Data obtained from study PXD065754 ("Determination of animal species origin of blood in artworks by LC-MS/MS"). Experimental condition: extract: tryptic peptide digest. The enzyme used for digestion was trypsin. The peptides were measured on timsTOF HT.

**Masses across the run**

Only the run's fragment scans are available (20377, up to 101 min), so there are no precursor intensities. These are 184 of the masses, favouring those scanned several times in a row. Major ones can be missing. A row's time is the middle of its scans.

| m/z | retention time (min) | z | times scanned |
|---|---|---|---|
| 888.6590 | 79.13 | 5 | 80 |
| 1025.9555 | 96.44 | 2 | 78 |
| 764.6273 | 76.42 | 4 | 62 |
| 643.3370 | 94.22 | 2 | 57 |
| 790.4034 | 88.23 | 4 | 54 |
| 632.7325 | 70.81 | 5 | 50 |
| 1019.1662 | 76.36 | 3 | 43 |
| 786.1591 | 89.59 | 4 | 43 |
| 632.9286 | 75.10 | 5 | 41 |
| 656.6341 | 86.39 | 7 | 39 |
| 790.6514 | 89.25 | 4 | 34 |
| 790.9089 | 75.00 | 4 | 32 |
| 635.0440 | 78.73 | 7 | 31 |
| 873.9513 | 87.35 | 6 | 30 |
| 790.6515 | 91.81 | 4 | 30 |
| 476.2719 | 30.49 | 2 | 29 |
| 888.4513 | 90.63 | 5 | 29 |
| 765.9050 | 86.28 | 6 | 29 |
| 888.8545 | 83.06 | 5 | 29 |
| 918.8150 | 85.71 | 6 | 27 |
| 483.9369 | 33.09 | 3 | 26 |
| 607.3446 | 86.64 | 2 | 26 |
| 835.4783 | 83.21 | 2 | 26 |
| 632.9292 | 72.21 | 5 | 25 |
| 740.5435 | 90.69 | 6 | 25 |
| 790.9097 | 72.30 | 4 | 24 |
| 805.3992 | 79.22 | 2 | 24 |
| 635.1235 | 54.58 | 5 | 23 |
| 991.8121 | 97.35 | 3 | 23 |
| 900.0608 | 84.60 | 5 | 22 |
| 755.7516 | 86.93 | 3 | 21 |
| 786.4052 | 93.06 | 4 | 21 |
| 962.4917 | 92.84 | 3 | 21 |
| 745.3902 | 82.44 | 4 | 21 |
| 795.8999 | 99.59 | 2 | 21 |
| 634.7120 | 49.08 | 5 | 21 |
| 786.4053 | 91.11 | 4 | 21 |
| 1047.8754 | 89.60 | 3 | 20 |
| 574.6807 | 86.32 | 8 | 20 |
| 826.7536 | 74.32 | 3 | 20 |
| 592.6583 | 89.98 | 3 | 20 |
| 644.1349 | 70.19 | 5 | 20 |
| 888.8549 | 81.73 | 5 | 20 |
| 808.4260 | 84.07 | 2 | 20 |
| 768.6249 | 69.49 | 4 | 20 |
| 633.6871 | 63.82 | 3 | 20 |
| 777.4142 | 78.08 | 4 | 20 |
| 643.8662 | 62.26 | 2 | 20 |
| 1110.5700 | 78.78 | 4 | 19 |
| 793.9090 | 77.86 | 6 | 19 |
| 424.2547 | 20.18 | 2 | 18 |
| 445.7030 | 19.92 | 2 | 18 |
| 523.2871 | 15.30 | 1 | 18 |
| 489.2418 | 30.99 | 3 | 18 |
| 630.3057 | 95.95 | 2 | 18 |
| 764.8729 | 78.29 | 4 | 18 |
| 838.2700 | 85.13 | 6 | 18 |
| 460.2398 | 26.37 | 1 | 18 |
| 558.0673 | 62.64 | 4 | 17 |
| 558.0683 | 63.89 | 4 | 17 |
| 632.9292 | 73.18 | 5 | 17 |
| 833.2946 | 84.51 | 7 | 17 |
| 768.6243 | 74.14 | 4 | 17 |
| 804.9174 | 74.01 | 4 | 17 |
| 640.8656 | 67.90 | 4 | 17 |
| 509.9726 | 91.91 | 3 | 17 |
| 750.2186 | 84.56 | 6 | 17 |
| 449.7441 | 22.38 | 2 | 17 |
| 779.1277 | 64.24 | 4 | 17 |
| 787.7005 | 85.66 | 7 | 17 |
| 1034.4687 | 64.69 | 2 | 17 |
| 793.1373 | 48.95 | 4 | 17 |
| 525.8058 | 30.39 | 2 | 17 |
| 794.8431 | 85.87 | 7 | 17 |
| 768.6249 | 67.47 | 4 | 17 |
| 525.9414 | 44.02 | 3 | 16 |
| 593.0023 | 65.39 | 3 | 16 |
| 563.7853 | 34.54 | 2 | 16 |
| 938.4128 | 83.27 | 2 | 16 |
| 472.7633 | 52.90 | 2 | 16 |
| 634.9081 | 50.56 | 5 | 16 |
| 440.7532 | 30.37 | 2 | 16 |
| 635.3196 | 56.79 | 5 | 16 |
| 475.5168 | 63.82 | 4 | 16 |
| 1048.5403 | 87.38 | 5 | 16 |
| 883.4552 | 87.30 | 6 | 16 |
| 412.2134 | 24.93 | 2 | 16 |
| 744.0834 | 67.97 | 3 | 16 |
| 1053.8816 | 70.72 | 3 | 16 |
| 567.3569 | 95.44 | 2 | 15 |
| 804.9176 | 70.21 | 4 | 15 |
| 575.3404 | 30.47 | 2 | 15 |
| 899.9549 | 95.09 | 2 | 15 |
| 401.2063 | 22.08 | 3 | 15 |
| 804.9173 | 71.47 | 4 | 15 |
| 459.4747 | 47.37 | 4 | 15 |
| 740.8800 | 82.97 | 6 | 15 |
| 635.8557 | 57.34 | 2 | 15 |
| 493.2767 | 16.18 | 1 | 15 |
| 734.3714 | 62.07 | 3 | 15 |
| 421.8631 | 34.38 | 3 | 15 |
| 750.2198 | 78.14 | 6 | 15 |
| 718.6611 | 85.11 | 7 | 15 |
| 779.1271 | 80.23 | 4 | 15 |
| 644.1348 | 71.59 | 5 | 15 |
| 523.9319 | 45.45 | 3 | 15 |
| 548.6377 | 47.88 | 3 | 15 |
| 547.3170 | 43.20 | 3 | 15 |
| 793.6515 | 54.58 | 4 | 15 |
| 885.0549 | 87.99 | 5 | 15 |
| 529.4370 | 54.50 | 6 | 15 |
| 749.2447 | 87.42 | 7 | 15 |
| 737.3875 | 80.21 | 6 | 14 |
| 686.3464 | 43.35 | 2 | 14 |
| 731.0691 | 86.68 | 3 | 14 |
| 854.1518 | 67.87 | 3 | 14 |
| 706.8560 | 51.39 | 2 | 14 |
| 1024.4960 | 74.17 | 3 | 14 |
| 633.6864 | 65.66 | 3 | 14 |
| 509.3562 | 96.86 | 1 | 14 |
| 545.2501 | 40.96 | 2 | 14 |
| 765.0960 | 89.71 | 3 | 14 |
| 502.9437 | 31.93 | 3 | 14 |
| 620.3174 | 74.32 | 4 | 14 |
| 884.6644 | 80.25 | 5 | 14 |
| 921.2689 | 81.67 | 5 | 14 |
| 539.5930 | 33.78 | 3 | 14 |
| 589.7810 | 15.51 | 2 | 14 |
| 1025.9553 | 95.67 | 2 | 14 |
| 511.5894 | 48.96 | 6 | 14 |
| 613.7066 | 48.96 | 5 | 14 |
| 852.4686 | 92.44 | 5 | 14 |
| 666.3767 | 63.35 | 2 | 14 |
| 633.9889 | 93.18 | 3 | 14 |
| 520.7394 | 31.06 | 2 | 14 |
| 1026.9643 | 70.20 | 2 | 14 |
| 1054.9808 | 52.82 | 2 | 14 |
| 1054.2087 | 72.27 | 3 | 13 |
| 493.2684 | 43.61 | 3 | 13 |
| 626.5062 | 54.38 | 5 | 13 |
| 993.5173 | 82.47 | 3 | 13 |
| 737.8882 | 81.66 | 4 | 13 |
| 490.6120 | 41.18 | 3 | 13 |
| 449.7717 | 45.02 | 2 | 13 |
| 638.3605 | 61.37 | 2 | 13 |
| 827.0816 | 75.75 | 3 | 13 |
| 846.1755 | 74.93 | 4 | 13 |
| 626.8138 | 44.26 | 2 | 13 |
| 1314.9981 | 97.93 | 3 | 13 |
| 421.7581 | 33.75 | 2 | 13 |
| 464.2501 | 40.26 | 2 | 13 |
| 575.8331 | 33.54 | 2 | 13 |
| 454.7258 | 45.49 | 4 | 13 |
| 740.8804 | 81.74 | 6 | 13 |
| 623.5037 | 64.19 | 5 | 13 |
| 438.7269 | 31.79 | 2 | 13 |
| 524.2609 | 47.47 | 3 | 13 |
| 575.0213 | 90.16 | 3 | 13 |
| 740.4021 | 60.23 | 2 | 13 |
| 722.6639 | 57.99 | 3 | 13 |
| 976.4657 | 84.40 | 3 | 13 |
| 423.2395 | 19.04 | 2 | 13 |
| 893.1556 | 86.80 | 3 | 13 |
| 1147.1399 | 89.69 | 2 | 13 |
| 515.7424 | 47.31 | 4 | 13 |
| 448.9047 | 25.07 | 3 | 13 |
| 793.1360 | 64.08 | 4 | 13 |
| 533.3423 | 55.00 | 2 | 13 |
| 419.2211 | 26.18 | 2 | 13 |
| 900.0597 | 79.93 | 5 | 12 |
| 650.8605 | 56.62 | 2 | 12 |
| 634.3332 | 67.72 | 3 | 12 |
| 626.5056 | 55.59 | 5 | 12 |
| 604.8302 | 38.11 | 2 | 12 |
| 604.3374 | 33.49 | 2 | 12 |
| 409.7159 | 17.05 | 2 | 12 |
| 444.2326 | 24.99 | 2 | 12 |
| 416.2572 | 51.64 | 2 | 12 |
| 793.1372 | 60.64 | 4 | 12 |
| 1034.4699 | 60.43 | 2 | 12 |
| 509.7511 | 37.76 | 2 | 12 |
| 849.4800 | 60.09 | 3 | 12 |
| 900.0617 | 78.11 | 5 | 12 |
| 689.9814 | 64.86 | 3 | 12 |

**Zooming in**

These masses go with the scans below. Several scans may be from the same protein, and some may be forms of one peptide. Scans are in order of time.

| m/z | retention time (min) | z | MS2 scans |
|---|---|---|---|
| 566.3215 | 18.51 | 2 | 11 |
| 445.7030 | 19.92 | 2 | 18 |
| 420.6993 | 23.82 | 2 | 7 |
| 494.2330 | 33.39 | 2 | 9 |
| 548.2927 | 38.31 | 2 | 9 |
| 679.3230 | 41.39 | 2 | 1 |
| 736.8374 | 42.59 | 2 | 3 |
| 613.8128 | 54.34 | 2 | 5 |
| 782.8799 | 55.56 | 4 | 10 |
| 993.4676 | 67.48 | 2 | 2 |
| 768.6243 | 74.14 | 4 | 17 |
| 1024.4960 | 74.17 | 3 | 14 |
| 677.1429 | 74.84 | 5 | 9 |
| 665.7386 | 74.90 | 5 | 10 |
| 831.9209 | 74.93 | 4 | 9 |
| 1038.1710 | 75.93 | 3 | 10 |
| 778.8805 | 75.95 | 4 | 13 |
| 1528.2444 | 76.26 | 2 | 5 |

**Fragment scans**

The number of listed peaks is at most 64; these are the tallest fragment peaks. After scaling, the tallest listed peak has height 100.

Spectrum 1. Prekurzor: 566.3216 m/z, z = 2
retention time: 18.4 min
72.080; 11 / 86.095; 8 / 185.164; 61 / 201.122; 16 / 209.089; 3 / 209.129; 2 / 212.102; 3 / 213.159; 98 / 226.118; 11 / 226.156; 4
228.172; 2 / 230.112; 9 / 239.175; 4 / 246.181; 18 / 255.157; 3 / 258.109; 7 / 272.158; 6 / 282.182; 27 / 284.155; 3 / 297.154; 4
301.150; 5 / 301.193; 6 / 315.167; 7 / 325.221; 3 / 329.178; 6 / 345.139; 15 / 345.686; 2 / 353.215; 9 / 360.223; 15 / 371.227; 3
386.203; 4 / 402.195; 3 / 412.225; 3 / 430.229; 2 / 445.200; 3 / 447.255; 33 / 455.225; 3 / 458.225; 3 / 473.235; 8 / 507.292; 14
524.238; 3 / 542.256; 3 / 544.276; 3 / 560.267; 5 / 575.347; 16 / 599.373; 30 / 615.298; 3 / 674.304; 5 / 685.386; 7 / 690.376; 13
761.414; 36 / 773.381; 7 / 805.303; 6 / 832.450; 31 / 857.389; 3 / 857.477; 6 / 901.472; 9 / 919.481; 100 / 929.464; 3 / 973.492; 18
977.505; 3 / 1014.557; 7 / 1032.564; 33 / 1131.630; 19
Top candidate: VLSAADKSNVK
Conf.: 0.99
Source protein: Hemoglobin subunit alpha (HBA, P07405) (or a close relative)
Marked peaks:
y(2) 246.181
y(3) 360.223
y(4) 447.255
y(5) 575.347
y(6) 690.376
y(7) 761.414
y(8) 832.450
y(9) 919.481
y(10) 1032.564
b(2) 213.159
b(4) 371.227
b(7) 685.386
y(2)-H2O 228.172
y(4)-NH3 430.229
y(9)-H2O 901.472
y(10)-H2O 1014.557
b(3)-H2O 282.182
b(4)-H2O 353.215
a(2) 185.164
precursor 1131.630
int(LS) 201.122
int(SAA-H2O) 212.102
int(SAA) 230.112
int(AAD) 258.109
int(LSA) 272.158
int(SNV) 301.150
int(ADK) 315.167
int(SAAD) 345.139
int(AADK) 386.203
int(ADKS) 402.195
int(DKSN) 445.200
immonium V 72.080
immonium L/I 86.095

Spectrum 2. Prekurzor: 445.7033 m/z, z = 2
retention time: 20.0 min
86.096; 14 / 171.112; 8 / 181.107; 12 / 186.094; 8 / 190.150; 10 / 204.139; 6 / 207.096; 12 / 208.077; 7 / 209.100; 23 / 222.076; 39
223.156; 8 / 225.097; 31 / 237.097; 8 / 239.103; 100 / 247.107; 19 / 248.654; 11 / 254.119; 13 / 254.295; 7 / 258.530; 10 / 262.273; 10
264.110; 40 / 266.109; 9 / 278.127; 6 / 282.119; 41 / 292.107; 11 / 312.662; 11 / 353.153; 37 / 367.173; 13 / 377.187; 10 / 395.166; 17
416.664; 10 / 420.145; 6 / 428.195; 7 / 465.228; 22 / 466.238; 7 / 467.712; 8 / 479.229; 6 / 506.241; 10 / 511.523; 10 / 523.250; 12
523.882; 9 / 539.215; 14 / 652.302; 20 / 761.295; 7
Top candidate: IGSHAGEYG
Conf.: 0.40
Source protein: Hemoglobin subunit alpha (HBA, P07405) (or a close relative), if the peptide is right
Marked peaks:
y(2) 239.103
b(2) 171.112
b(5) 466.238
b(7) 652.302
b(4)-H2O 377.187
int(GSH-H2O) 264.110
int(GSH) 282.119
int(HAGE) 395.166
immonium L/I 86.096

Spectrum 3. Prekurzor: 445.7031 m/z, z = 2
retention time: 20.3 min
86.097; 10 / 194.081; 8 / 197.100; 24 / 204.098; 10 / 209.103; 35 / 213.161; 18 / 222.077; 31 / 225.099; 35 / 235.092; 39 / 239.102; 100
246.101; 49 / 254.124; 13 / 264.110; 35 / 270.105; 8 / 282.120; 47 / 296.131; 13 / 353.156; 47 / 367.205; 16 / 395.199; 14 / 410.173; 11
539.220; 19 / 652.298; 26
Top candidate: IGSHAGEYG
Conf.: 0.50
Source protein: Hemoglobin subunit alpha (HBA, P07405) (or a close relative), if the peptide is right
Marked peaks:
y(2) 239.102
b(4) 395.199
b(7) 652.298
int(GSH-H2O) 264.110
int(GSH) 282.120
int(GSHA) 353.156
immonium L/I 86.097

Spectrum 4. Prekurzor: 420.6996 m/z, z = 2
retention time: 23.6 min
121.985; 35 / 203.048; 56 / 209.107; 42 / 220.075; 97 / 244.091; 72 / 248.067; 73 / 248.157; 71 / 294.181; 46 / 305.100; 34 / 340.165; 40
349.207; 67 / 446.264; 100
Top candidate: C(cam)SFPTTK
Conf.: 0.95
Source protein: Hemoglobin subunit alpha (HBA, P07405) (or a close relative)
Marked peaks:
y(2) 248.157
y(3) 349.207
y(4) 446.264
b(2) 248.067
a(2) 220.075

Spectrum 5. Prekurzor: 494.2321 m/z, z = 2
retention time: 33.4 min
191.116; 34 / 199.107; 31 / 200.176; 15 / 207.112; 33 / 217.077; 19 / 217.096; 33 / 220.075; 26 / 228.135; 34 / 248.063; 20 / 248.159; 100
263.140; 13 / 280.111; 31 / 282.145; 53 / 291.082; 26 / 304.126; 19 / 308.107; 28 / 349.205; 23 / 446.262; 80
Compared with scan 4, the neutral mass is about 147.07 Da heavier. The peaks in common include scan 4's y(2), y(3) and y(4).
Top candidate: FC(cam)SFPTTK
Conf.: 0.98
Source protein: Hemoglobin subunit alpha (HBA, P07405) (or a close relative)
Marked peaks:
y(2) 248.159
y(3) 349.205
y(4) 446.262
b(2) 308.107
a(2) 280.111
int(PT) 199.107

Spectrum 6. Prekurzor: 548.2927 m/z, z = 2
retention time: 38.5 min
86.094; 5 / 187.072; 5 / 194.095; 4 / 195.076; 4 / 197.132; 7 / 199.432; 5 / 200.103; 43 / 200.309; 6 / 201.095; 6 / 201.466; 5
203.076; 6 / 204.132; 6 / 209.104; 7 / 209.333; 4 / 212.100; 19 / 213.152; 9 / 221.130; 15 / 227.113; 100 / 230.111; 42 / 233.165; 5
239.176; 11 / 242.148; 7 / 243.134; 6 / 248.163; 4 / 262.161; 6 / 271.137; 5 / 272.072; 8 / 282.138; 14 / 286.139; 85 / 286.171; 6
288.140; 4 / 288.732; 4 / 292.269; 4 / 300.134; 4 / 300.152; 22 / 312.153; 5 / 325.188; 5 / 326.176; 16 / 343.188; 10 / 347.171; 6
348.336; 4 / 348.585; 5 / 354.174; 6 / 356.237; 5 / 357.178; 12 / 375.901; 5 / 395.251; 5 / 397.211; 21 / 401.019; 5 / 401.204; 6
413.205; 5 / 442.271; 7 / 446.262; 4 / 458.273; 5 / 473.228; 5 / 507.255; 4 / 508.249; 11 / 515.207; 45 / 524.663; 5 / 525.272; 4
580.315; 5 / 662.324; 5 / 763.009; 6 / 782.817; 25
Top candidate: VADALTQAVAH
Conf.: 0.98
Source protein: Hemoglobin subunit alpha (HBA, P07405) (or a close relative)
Marked peaks:
y(2) 227.113
y(3) 326.176
y(5) 525.272
b(3) 286.139
b(4) 357.178
y(2)-H2O 209.104
y(5)-NH3 508.249
y(8)-NH3++ 397.211
int(AVA) 242.148
int(DAL) 300.152
int(DALT) 401.204
immonium L/I 86.094

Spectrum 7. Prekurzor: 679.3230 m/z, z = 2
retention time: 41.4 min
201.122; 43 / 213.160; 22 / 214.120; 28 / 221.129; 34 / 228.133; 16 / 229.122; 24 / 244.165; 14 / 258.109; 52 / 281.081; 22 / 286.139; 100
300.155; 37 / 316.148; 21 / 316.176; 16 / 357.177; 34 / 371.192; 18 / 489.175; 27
Top candidate: VADALTQAVAHM(ox)D
Conf.: 0.30
Source protein: Hemoglobin subunit alpha (HBA, P07405) (or a close relative), if the peptide is right
Marked peaks:
y(2) 281.081
y(4) 489.175
b(3) 286.139
b(4) 357.177
int(ADA) 258.109
int(DAL) 300.155
int(ADAL) 371.192

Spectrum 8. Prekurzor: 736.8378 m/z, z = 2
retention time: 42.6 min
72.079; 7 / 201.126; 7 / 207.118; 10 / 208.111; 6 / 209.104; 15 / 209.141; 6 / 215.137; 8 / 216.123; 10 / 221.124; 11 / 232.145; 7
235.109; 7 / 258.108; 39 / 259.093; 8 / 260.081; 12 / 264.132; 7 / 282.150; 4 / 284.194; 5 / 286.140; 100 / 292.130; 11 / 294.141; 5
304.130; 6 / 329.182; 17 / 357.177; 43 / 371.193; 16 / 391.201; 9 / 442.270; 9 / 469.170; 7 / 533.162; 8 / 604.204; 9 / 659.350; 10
Against scan 6, this peptide measures about 377.09 Da heavier. Shared peaks include that scan's b(3) and b(4). Moved by the same mass: that scan's y(2) to 604.204 (y(5) here).
Top candidate: VADALTQAVAHM(ox)DD
Conf.: 0.60
Alternatives: VADALTQAVAH(ox)MDD 0.05
Too few site-determining ions to place the modification firmly.
Source protein: Hemoglobin subunit alpha (HBA, P07405) (or a close relative), if the peptide is right
Marked peaks (top candidate):
y(4) 533.162
y(5) 604.204
b(3) 286.140
b(4) 357.177
y(4)-CH4SO 469.170
a(4) 329.182
int(ADA) 258.108
int(ADAL) 371.193
immonium V 72.079

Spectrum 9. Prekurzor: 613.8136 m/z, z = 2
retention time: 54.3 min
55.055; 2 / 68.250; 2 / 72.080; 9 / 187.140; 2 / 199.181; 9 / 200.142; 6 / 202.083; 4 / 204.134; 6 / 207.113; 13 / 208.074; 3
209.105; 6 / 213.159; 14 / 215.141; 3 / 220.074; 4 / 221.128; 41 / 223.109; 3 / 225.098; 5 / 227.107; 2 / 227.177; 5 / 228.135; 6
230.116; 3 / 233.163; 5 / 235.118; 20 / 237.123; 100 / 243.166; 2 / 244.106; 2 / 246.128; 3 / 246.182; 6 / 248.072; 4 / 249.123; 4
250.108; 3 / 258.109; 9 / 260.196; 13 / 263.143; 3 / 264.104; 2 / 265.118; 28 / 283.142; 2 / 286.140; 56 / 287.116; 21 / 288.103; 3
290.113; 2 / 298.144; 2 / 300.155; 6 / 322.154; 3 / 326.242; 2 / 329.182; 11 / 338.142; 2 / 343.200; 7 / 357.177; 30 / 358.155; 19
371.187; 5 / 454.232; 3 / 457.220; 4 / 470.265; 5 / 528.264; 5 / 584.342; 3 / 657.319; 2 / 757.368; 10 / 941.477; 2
Compared with scan 6, the neutral mass is about 131.04 Da heavier. Recurring here: that scan's b(3) and b(4). Shifted by that mass: that scan's y(2) to 358.155 (y(3) here), y(3) to 457.220 (y(4) here).
Top candidate: VADALTQAVAHM
Conf.: 0.99
Source protein: Hemoglobin subunit alpha (HBA, P07405) (or a close relative)
Marked peaks:
y(2) 287.116
y(3) 358.155
y(4) 457.220
y(5) 528.264
y(7) 757.368
y(9) 941.477
b(3) 286.140
b(4) 357.177
b(5) 470.265
a(4) 329.182
int(ADA) 258.109
int(DAL) 300.155
int(LTQ) 343.200
immonium V 72.080

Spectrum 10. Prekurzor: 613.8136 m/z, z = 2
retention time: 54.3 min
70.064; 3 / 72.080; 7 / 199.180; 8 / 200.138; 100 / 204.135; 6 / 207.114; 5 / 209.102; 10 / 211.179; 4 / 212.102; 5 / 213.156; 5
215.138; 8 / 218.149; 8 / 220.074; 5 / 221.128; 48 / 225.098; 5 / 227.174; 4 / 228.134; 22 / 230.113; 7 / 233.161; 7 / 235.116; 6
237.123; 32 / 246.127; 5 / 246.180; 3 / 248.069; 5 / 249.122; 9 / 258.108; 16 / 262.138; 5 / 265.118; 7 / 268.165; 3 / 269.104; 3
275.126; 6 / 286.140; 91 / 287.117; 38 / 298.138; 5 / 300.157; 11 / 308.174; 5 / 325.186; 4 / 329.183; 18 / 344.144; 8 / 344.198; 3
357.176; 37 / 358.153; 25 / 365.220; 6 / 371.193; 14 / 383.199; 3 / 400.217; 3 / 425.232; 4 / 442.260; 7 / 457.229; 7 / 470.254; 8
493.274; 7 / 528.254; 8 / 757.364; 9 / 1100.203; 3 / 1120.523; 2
The same precursor as scan 9 and at about the same time. The peaks in common include that scan's b(3), b(4), b(5), y(2), y(3), y(4), y(5) and y(7).
Top candidate: VADALTQAVAHM
Conf.: 0.99
Source protein: Hemoglobin subunit alpha (HBA, P07405) (or a close relative)
Marked peaks:
y(2) 287.117
y(3) 358.153
y(4) 457.229
y(5) 528.254
y(7) 757.364
b(3) 286.140
b(4) 357.176
b(5) 470.254
y(2)-H2O 269.104
a(4) 329.183
int(ADA) 258.108
int(DAL) 300.157
int(ADAL) 371.193
int(TQAV) 400.217
immonium V 72.080

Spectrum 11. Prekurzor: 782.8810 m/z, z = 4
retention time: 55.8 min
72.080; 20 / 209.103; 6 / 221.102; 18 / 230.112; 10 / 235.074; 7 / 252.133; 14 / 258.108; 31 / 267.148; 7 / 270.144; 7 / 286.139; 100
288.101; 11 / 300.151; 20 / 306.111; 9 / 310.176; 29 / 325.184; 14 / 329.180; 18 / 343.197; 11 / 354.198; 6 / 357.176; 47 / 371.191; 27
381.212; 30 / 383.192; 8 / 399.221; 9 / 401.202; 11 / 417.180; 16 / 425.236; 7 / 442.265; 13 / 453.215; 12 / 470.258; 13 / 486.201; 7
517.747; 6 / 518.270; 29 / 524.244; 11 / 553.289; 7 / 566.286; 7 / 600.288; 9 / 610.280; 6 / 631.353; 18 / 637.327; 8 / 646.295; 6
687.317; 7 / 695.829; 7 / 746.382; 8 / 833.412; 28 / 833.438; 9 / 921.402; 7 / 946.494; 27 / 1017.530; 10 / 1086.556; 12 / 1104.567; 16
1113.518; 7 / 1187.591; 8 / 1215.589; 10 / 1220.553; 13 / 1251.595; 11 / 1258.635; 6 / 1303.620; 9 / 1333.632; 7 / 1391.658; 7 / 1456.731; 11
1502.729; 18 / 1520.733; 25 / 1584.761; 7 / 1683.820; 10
Top candidate: VADALTQAVAHM(cam)DDLPTAM(ox)SALSDLHAYK
Conf.: 0.30
Alternatives: VADALTQAVAH(cam)MDDLPTAM(ox)SALSDLHAYK 0.15; VADALTQAVAHMD(cam)DLPTAM(ox)SALSDLHAYK 0.15; VADALTQAVAHMDD(cam)LPTAM(ox)SALSDLHAYK 0.15
Too few site-determining ions to place the modification firmly.
Source protein: Hemoglobin subunit alpha (HBA, P07405) (or a close relative), if the peptide is right
Marked peaks (top candidate):
y(2) 310.176
y(3) 381.212
y(4) 518.270
y(5) 631.353
y(6) 746.382
y(7) 833.412
y(8) 946.494
y(9) 1017.530
y(10) 1104.567
y(11) 1251.595
y(14) 1520.733
b(3) 286.139
b(4) 357.176
b(5) 470.258
y(10)-H2O 1086.556
y(12)-CH4SO 1258.635
y(14)-CH4SO 1456.731
y(14)-H2O 1502.729
b(6)-H2O 553.289
a(4) 329.180
a(5) 442.265
int(AH) 209.103
int(TQ) 230.112
int(M(ox)S) 235.074
int(PTA-H2O) 252.133
int(ADA) 258.108
int(PTA) 270.144
int(AM(ox)S-H2O) 288.101
int(AM(ox)S) 306.111
int(LTQ-H2O) 325.184
int(LTQ) 343.197
int(ADAL) 371.191
int(DALT) 401.202
int(PTAM(ox)) 417.180
immonium V 72.080

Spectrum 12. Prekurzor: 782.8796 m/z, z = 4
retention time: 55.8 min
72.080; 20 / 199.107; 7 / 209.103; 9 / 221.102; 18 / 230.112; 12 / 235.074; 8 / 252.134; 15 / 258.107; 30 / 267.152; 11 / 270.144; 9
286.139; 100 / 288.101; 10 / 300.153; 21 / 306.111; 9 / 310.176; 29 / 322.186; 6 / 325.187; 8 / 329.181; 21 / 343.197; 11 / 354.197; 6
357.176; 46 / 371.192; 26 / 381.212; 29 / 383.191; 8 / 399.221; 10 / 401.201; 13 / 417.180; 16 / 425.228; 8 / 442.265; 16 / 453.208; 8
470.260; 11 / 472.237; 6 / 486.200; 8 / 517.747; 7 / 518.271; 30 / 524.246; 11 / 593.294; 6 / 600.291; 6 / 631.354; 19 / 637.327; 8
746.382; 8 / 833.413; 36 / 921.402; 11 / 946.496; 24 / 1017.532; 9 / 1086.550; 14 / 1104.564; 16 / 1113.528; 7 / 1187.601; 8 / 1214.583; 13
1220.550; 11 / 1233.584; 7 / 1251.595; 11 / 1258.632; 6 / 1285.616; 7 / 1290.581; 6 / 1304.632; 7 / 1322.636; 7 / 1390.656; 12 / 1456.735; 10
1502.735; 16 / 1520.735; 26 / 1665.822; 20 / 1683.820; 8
Top candidate: VADALTQAVAHM(cam)DDLPTAM(ox)SALSDLHAYK
Conf.: 0.30
Alternatives: VADALTQAVAH(cam)MDDLPTAM(ox)SALSDLHAYK 0.15; VADALTQAVAHMD(cam)DLPTAM(ox)SALSDLHAYK 0.15; VADALTQAVAHMDD(cam)LPTAM(ox)SALSDLHAYK 0.15
Too few site-determining ions to place the modification firmly.
Source protein: Hemoglobin subunit alpha (HBA, P07405) (or a close relative), if the peptide is right
Marked peaks (top candidate):
y(2) 310.176
y(3) 381.212
y(4) 518.271
y(5) 631.354
y(6) 746.382
y(7) 833.413
y(8) 946.496
y(9) 1017.532
y(10) 1104.564
y(11) 1251.595
y(12) 1322.636
y(14) 1520.735
b(3) 286.139
b(4) 357.176
b(5) 470.260
y(10)-H2O 1086.550
y(11)-CH4SO 1187.601
y(11)-H2O 1233.584
y(12)-CH4SO 1258.632
y(12)-H2O 1304.632
y(14)-CH4SO 1456.735
y(14)-H2O 1502.735
a(4) 329.181
a(5) 442.265
int(PT) 199.107
int(AH) 209.103
int(TQ) 230.112
int(M(ox)S) 235.074
int(PTA-H2O) 252.134
int(ADA) 258.107
int(PTA) 270.144
int(AM(ox)S-H2O) 288.101
int(DAL) 300.153
int(AM(ox)S) 306.111
int(LHA) 322.186
int(LTQ-H2O) 325.187
int(LTQ) 343.197
int(ADAL) 371.192
int(DALT) 401.201
int(PTAM(ox)) 417.180
int(SDLH) 453.208
immonium V 72.080

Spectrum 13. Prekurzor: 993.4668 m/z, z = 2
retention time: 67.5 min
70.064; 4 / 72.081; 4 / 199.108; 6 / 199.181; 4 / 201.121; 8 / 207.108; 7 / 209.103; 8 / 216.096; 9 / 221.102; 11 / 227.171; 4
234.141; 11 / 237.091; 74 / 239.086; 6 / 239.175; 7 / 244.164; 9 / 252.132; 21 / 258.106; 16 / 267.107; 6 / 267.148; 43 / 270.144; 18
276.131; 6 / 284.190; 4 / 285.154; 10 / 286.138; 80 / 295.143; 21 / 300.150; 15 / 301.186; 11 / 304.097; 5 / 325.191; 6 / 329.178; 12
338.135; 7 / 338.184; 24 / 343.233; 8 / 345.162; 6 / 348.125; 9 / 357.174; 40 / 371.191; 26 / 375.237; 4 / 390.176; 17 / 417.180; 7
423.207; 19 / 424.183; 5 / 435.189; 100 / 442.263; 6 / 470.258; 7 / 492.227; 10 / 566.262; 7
Top candidate: VADALTQAVAHMDDLPTAM(ox)
Conf.: 0.40
Alternatives: VADALTQAVAHMDDLP(ox)TAM 0.10
Too few site-determining ions to place the modification firmly.
Source protein: Hemoglobin subunit alpha (HBA, P07405) (or a close relative), if the peptide is right
Marked peaks (top candidate):
y(2) 237.091
y(3) 338.135
y(4) 435.189
b(3) 286.138
b(4) 357.174
b(5) 470.258
y(4)-CH4SO 371.191
y(4)-H2O 417.180
a(4) 329.178
a(5) 442.263
int(PT) 199.108
int(AH) 209.103
int(PTA-H2O) 252.132
int(ADA) 258.106
int(PTA) 270.144
immonium P 70.064
immonium V 72.081

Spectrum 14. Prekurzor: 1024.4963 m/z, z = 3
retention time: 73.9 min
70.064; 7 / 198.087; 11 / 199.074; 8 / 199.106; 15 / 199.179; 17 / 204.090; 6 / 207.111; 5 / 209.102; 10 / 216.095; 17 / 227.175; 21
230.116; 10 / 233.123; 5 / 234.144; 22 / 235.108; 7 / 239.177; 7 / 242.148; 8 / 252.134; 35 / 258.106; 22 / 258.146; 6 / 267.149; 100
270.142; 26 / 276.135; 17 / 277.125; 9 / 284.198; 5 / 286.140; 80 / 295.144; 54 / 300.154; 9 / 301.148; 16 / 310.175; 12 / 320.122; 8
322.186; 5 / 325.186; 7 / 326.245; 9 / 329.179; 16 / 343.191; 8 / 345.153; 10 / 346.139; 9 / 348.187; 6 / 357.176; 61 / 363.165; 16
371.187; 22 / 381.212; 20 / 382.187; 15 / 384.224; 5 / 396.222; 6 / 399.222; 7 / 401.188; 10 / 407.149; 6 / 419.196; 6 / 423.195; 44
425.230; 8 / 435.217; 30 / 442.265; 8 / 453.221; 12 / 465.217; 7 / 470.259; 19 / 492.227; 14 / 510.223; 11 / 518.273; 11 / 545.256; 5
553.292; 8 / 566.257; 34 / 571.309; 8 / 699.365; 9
Relative to scan 9, this peptide measures about 1844.85 Da heavier. The peaks in common include scan 9's b(3), b(4) and b(5).
Top candidate: VADALTQAVAHMDDLPTAM(ox)SALSDLHAYK
Conf.: 0.60
Alternatives: VADALTQAVAHM(ox)DDLPTAMSALSDLHAYK 0.25
Too few site-determining ions to place the modification firmly.
Source protein: Hemoglobin subunit alpha (HBA, P07405) (or a close relative), if the peptide is right
Marked peaks (top candidate):
y(2) 310.175
y(3) 381.212
y(4) 518.273
b(3) 286.140
b(4) 357.176
b(5) 470.259
b(6) 571.309
b(7) 699.365
b(6)-H2O 553.292
a(3) 258.146
a(4) 329.179
a(5) 442.265
int(AVA) 242.148
int(PTA-H2O) 252.134
int(ADA) 258.106
int(PTA) 270.142
int(DAL) 300.154
int(TQA) 301.148
int(LHA) 322.186
int(M(ox)SAL) 419.196
immonium P 70.064

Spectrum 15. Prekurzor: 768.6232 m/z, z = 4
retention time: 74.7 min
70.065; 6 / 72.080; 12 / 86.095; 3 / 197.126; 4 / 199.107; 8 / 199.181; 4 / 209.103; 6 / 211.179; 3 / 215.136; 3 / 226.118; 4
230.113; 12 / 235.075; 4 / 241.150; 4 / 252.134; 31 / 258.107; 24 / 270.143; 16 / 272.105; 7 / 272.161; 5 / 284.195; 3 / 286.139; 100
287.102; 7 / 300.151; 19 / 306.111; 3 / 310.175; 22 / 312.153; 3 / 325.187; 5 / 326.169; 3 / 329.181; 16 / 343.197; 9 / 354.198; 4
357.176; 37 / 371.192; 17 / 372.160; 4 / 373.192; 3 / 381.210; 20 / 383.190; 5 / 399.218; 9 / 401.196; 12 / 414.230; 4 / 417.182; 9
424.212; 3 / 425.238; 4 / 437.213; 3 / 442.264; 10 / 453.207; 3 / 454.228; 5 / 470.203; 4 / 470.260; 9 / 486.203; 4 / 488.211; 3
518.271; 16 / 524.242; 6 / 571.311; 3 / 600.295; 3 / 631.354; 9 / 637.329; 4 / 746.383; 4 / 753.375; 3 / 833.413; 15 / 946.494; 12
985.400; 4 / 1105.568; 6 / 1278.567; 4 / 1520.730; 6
Compared with scan 9, the neutral mass is about 1844.85 Da heavier. Recurring here: scan 9's b(3), b(4) and b(5).
Top candidate: VADALTQAVAHMDDLPTAM(ox)SALSDLHAYK
Conf.: 0.85
Source protein: Hemoglobin subunit alpha (HBA, P07405) (or a close relative)
Marked peaks:
y(2) 310.175
y(3) 381.210
y(4) 518.271
y(5) 631.354
y(6) 746.383
y(7) 833.413
y(8) 946.494
y(14) 1520.730
b(3) 286.139
b(4) 357.176
b(5) 470.260
b(6) 571.311
b(8)-NH3 753.375
a(4) 329.181
a(5) 442.264
int(LT-H2O) 197.126
int(PT) 199.107
int(AH) 209.103
int(LT) 215.136
int(TQ) 230.113
int(M(ox)S) 235.075
int(PTA-H2O) 252.134
int(ADA) 258.107
int(PTA) 270.143
int(SAL) 272.161
int(AM(ox)S) 306.111
int(LTQ-H2O) 325.187
int(DLP) 326.169
int(LTQ) 343.197
int(ADAL) 371.192
int(PTAM(ox)) 417.182
int(DLHA) 437.213
int(SDLH) 453.207
immonium P 70.065
immonium V 72.080
immonium L/I 86.095

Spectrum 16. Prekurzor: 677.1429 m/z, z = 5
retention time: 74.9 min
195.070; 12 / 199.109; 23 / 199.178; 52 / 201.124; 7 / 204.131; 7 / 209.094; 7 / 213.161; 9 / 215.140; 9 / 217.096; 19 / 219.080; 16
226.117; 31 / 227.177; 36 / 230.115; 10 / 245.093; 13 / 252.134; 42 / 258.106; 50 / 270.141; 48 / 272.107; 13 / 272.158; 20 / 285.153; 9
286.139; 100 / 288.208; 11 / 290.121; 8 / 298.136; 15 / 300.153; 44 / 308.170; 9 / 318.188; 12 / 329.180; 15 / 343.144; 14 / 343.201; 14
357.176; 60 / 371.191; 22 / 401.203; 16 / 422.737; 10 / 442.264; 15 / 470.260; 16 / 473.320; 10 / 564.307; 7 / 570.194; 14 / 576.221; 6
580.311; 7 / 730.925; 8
Top candidate: no peptide assigned

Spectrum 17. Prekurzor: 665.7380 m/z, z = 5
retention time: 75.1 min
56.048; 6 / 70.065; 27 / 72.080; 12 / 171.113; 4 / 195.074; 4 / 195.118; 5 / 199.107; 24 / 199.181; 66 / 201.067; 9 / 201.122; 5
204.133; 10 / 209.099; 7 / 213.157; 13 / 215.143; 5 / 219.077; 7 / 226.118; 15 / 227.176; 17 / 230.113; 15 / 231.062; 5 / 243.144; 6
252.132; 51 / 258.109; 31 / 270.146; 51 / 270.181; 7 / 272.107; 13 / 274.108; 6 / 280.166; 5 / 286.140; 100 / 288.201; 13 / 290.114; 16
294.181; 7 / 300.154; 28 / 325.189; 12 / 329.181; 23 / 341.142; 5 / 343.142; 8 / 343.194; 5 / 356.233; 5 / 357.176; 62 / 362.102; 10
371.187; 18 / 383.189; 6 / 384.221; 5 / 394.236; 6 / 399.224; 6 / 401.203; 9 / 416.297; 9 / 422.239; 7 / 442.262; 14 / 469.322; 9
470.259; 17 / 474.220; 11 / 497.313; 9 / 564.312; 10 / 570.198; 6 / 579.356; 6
Against scan 9, the neutral mass is about 2098.04 Da heavier. Shared peaks include scan 9's b(3), b(4) and b(5).
Top candidate: VADALTQAVAHMDDLPTAMSALSDLHAYKLR
Conf.: 0.90
Source protein: Hemoglobin subunit alpha (HBA, P07405) (or a close relative)
Marked peaks:
y(2) 288.201
y(3) 416.297
y(4) 579.356
y(6)++ 394.236
b(2) 171.113
b(3) 286.140
b(4) 357.176
b(5) 470.259
y(7)-NH3++ 442.262
a(4) 329.181
int(PTA-H2O) 252.132
int(ADA) 258.109
int(PTA) 270.146
int(AMS-H2O) 272.107
int(AMS) 290.114
int(DAL) 300.154
int(MDD) 362.102
int(DALT) 401.203
immonium P 70.065
immonium V 72.080

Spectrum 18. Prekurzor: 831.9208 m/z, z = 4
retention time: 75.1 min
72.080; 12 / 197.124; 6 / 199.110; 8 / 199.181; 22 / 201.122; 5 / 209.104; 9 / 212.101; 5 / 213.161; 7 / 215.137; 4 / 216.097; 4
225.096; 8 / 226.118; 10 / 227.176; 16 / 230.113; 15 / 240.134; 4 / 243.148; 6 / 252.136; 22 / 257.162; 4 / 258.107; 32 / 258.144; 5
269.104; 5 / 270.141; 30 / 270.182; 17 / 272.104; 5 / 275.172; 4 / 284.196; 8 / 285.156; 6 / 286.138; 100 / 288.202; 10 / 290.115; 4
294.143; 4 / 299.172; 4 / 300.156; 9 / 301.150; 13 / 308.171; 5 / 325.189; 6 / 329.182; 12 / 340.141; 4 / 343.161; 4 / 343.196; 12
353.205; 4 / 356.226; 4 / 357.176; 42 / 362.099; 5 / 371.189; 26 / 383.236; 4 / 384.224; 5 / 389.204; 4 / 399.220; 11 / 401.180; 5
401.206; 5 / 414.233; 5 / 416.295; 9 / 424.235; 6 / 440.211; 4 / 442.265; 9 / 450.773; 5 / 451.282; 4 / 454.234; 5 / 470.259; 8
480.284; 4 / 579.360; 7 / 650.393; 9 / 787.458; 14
The same neutral mass as scan 17, in a different charge state and at about the same time. Shared peaks include scan 17's b(3), b(4), b(5), y(2), y(3) and y(4).
Top candidate: VADALTQAVAHMDDLPTAMSALSDLHAYKLR
Conf.: 0.90
Source protein: Hemoglobin subunit alpha (HBA, P07405) (or a close relative)
Marked peaks:
y(2) 288.202
y(3) 416.295
y(4) 579.360
y(5) 650.393
y(6) 787.458
y(7)++ 450.773
b(3) 286.138
b(4) 357.176
b(5) 470.259
a(3) 258.144
a(4) 329.182
a(5) 442.265
int(ADA) 258.107
int(PTA) 270.141
int(AMS-H2O) 272.104
int(AMS) 290.115
int(QAV) 299.172
int(DAL) 300.156
int(TQA) 301.150
int(VAH) 308.171
int(AHM) 340.141
int(LTQ) 343.196
int(MDD) 362.099
int(ADAL) 371.189
int(ALTQ) 414.233
immonium V 72.080

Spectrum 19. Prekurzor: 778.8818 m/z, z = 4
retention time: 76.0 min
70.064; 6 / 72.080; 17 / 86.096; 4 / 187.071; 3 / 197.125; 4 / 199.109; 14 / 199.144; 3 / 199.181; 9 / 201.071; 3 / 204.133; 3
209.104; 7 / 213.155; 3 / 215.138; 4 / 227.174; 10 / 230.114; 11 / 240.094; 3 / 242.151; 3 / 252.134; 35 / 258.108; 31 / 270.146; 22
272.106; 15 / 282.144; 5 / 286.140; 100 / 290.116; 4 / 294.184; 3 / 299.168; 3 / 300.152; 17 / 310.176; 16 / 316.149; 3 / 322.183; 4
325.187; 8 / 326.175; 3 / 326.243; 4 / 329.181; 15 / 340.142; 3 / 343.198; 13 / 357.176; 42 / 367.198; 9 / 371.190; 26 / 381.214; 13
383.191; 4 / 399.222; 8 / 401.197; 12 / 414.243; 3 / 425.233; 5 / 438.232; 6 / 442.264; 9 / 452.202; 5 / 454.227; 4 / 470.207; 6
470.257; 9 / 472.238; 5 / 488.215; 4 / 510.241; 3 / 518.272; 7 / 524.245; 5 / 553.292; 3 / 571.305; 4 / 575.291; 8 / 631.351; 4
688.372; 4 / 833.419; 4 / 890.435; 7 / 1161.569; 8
Top candidate: VADALTQAVAHMDDLPTAMSALSDLHAYK(cam)
Conf.: 0.15
Alternatives: VADALTQAVAHMDDLPTAMSALSDLH(cam)AYK 0.10; VADALTQAVAHMDDLPTAMSALSD(cam)LHAYK 0.10
Too few site-determining ions to place the modification firmly.
Source protein: Hemoglobin subunit alpha (HBA, P07405) (or a close relative), if the peptide is right
Marked peaks (top candidate):
y(1) 204.133
y(2) 367.198
y(3) 438.232
y(4) 575.291
y(5) 688.372
y(7) 890.435
y(10) 1161.569
b(3) 286.140
b(4) 357.176
b(5) 470.257
b(6) 571.305
b(6)-H2O 553.292
a(4) 329.181
a(5) 442.264
int(AVA) 242.151
int(ADA) 258.108
int(AMS-H2O) 272.106
int(AMS) 290.116
int(QAV) 299.168
int(DAL) 300.152
int(LSD) 316.149
int(LHA) 322.183
int(LTQ-H2O) 325.187
int(AHM) 340.142
int(LTQ) 343.198
int(ADAL) 371.190
int(PTAMS) 488.215
immonium P 70.064
immonium V 72.080
immonium L/I 86.096

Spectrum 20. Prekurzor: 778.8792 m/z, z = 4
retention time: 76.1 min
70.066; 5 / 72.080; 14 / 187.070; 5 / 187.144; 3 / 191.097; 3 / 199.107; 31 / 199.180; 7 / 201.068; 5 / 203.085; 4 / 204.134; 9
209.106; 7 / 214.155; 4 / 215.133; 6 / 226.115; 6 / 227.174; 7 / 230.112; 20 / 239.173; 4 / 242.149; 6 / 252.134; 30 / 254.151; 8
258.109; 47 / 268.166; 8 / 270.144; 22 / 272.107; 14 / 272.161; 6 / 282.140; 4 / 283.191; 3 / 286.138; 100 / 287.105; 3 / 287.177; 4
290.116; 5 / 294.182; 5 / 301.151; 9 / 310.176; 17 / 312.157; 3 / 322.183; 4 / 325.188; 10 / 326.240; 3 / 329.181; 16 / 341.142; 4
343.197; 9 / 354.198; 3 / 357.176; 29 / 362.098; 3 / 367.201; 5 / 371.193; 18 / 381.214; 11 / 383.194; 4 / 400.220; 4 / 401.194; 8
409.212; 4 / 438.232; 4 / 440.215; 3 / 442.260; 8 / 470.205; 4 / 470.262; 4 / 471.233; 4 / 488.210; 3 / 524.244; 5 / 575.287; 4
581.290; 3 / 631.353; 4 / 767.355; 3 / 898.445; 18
Top candidate: no peptide assigned

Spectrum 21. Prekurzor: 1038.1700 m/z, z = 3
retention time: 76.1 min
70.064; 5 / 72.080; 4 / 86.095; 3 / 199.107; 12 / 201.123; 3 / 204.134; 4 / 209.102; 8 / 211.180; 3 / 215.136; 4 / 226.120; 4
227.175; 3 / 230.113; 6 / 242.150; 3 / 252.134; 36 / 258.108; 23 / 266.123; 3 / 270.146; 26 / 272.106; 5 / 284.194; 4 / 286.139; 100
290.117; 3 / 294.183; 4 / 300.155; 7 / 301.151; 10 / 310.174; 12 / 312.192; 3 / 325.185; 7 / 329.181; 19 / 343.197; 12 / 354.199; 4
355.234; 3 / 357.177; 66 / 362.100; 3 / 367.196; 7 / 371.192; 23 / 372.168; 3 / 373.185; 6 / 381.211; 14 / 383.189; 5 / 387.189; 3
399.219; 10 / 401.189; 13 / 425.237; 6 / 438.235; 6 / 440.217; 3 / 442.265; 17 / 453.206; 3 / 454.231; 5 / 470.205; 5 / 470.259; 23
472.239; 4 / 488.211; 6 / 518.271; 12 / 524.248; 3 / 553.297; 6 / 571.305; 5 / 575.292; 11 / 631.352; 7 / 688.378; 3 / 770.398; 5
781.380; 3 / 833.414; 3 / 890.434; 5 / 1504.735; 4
Top candidate: unidentified

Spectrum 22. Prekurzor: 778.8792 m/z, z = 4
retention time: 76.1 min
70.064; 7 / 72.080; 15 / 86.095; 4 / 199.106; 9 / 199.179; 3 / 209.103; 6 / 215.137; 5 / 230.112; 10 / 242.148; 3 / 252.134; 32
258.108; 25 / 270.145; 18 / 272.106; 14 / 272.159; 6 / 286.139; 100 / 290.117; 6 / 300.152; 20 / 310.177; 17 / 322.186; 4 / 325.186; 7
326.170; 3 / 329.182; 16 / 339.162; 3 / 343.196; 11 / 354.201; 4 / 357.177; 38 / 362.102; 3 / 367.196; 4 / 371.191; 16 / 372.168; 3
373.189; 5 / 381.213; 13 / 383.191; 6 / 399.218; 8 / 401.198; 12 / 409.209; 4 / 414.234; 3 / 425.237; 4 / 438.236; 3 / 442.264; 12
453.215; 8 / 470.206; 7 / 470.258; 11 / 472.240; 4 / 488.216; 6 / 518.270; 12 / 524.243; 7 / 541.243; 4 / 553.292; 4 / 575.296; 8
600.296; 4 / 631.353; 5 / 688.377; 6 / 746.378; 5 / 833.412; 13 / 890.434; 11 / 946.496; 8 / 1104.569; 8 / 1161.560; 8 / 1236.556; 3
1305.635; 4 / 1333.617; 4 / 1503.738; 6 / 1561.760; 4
Top candidate: unknown

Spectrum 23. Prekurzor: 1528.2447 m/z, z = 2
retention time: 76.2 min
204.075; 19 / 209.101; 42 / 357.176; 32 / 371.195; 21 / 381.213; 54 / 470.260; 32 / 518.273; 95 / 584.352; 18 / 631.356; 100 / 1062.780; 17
Relative to scan 15, this peptide measures about 15.99 Da lighter. Shared peaks include that scan's b(4), b(5), y(3), y(4) and y(5).
Top candidate: VADALTQAVAHMDDLPTAMSALSDLHAYK
Conf.: 0.60
Source protein: Hemoglobin subunit alpha (HBA, P07405) (or a close relative), if the peptide is right
Marked peaks:
y(3) 381.213
y(4) 518.273
y(5) 631.356
b(4) 357.176
b(5) 470.260
int(AH) 209.101
int(ADAL) 371.195

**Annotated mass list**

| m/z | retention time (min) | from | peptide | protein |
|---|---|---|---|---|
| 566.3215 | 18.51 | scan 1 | VLSAADKSNVK | HBA (or a close relative) |
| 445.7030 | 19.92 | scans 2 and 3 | IGSHAGEYG (uncertain) | HBA (or a close relative), if the peptide is right |
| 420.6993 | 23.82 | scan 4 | C(cam)SFPTTK | HBA (or a close relative) |
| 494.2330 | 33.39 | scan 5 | FC(cam)SFPTTK | HBA (or a close relative) |
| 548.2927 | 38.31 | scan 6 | VADALTQAVAH | HBA (or a close relative) |
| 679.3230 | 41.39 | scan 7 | VADALTQAVAHM(ox)D (only a guess) | HBA (or a close relative), if the peptide is right |
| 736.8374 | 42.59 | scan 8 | VADALTQAVAHM(ox)DD (uncertain) | HBA (or a close relative), if the peptide is right |
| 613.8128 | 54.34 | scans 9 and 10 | VADALTQAVAHM | HBA (or a close relative) |
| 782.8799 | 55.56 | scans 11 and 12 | VADALTQAVAHM(cam)DDLPTAM(ox)SALSDLHAYK (only a guess) | HBA (or a close relative), if the peptide is right |
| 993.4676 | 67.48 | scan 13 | VADALTQAVAHMDDLPTAM(ox) (only a guess) | HBA (or a close relative), if the peptide is right |
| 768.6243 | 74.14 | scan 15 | VADALTQAVAHMDDLPTAM(ox)SALSDLHAYK | HBA (or a close relative) |
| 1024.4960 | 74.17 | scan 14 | VADALTQAVAHMDDLPTAM(ox)SALSDLHAYK (uncertain) | HBA (or a close relative), if the peptide is right |
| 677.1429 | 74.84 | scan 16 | unlabelled | - |
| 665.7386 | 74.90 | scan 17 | VADALTQAVAHMDDLPTAMSALSDLHAYKLR | HBA (or a close relative) |
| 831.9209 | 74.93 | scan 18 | VADALTQAVAHMDDLPTAMSALSDLHAYKLR | HBA (or a close relative) |
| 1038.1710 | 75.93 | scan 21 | unlabelled | - |
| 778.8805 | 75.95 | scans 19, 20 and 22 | VADALTQAVAHMDDLPTAMSALSDLHAYK(cam) (only a guess) | HBA (or a close relative), if the peptide is right |
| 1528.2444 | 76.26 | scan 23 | VADALTQAVAHMDDLPTAMSALSDLHAYK (uncertain) | HBA (or a close relative), if the peptide is right |

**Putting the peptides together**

- Scans 1, 4, 5, 6, 9, 10, 15, 17 and 18: 7 peptides of Hemoglobin subunit alpha (HBA, P07405). These scans cover residues 1-11, 33-40 and 62-92 of its 141 residues. Scans 2, 3, 7, 8, 11, 12, 13, 14, 19 and 23 may belong here too.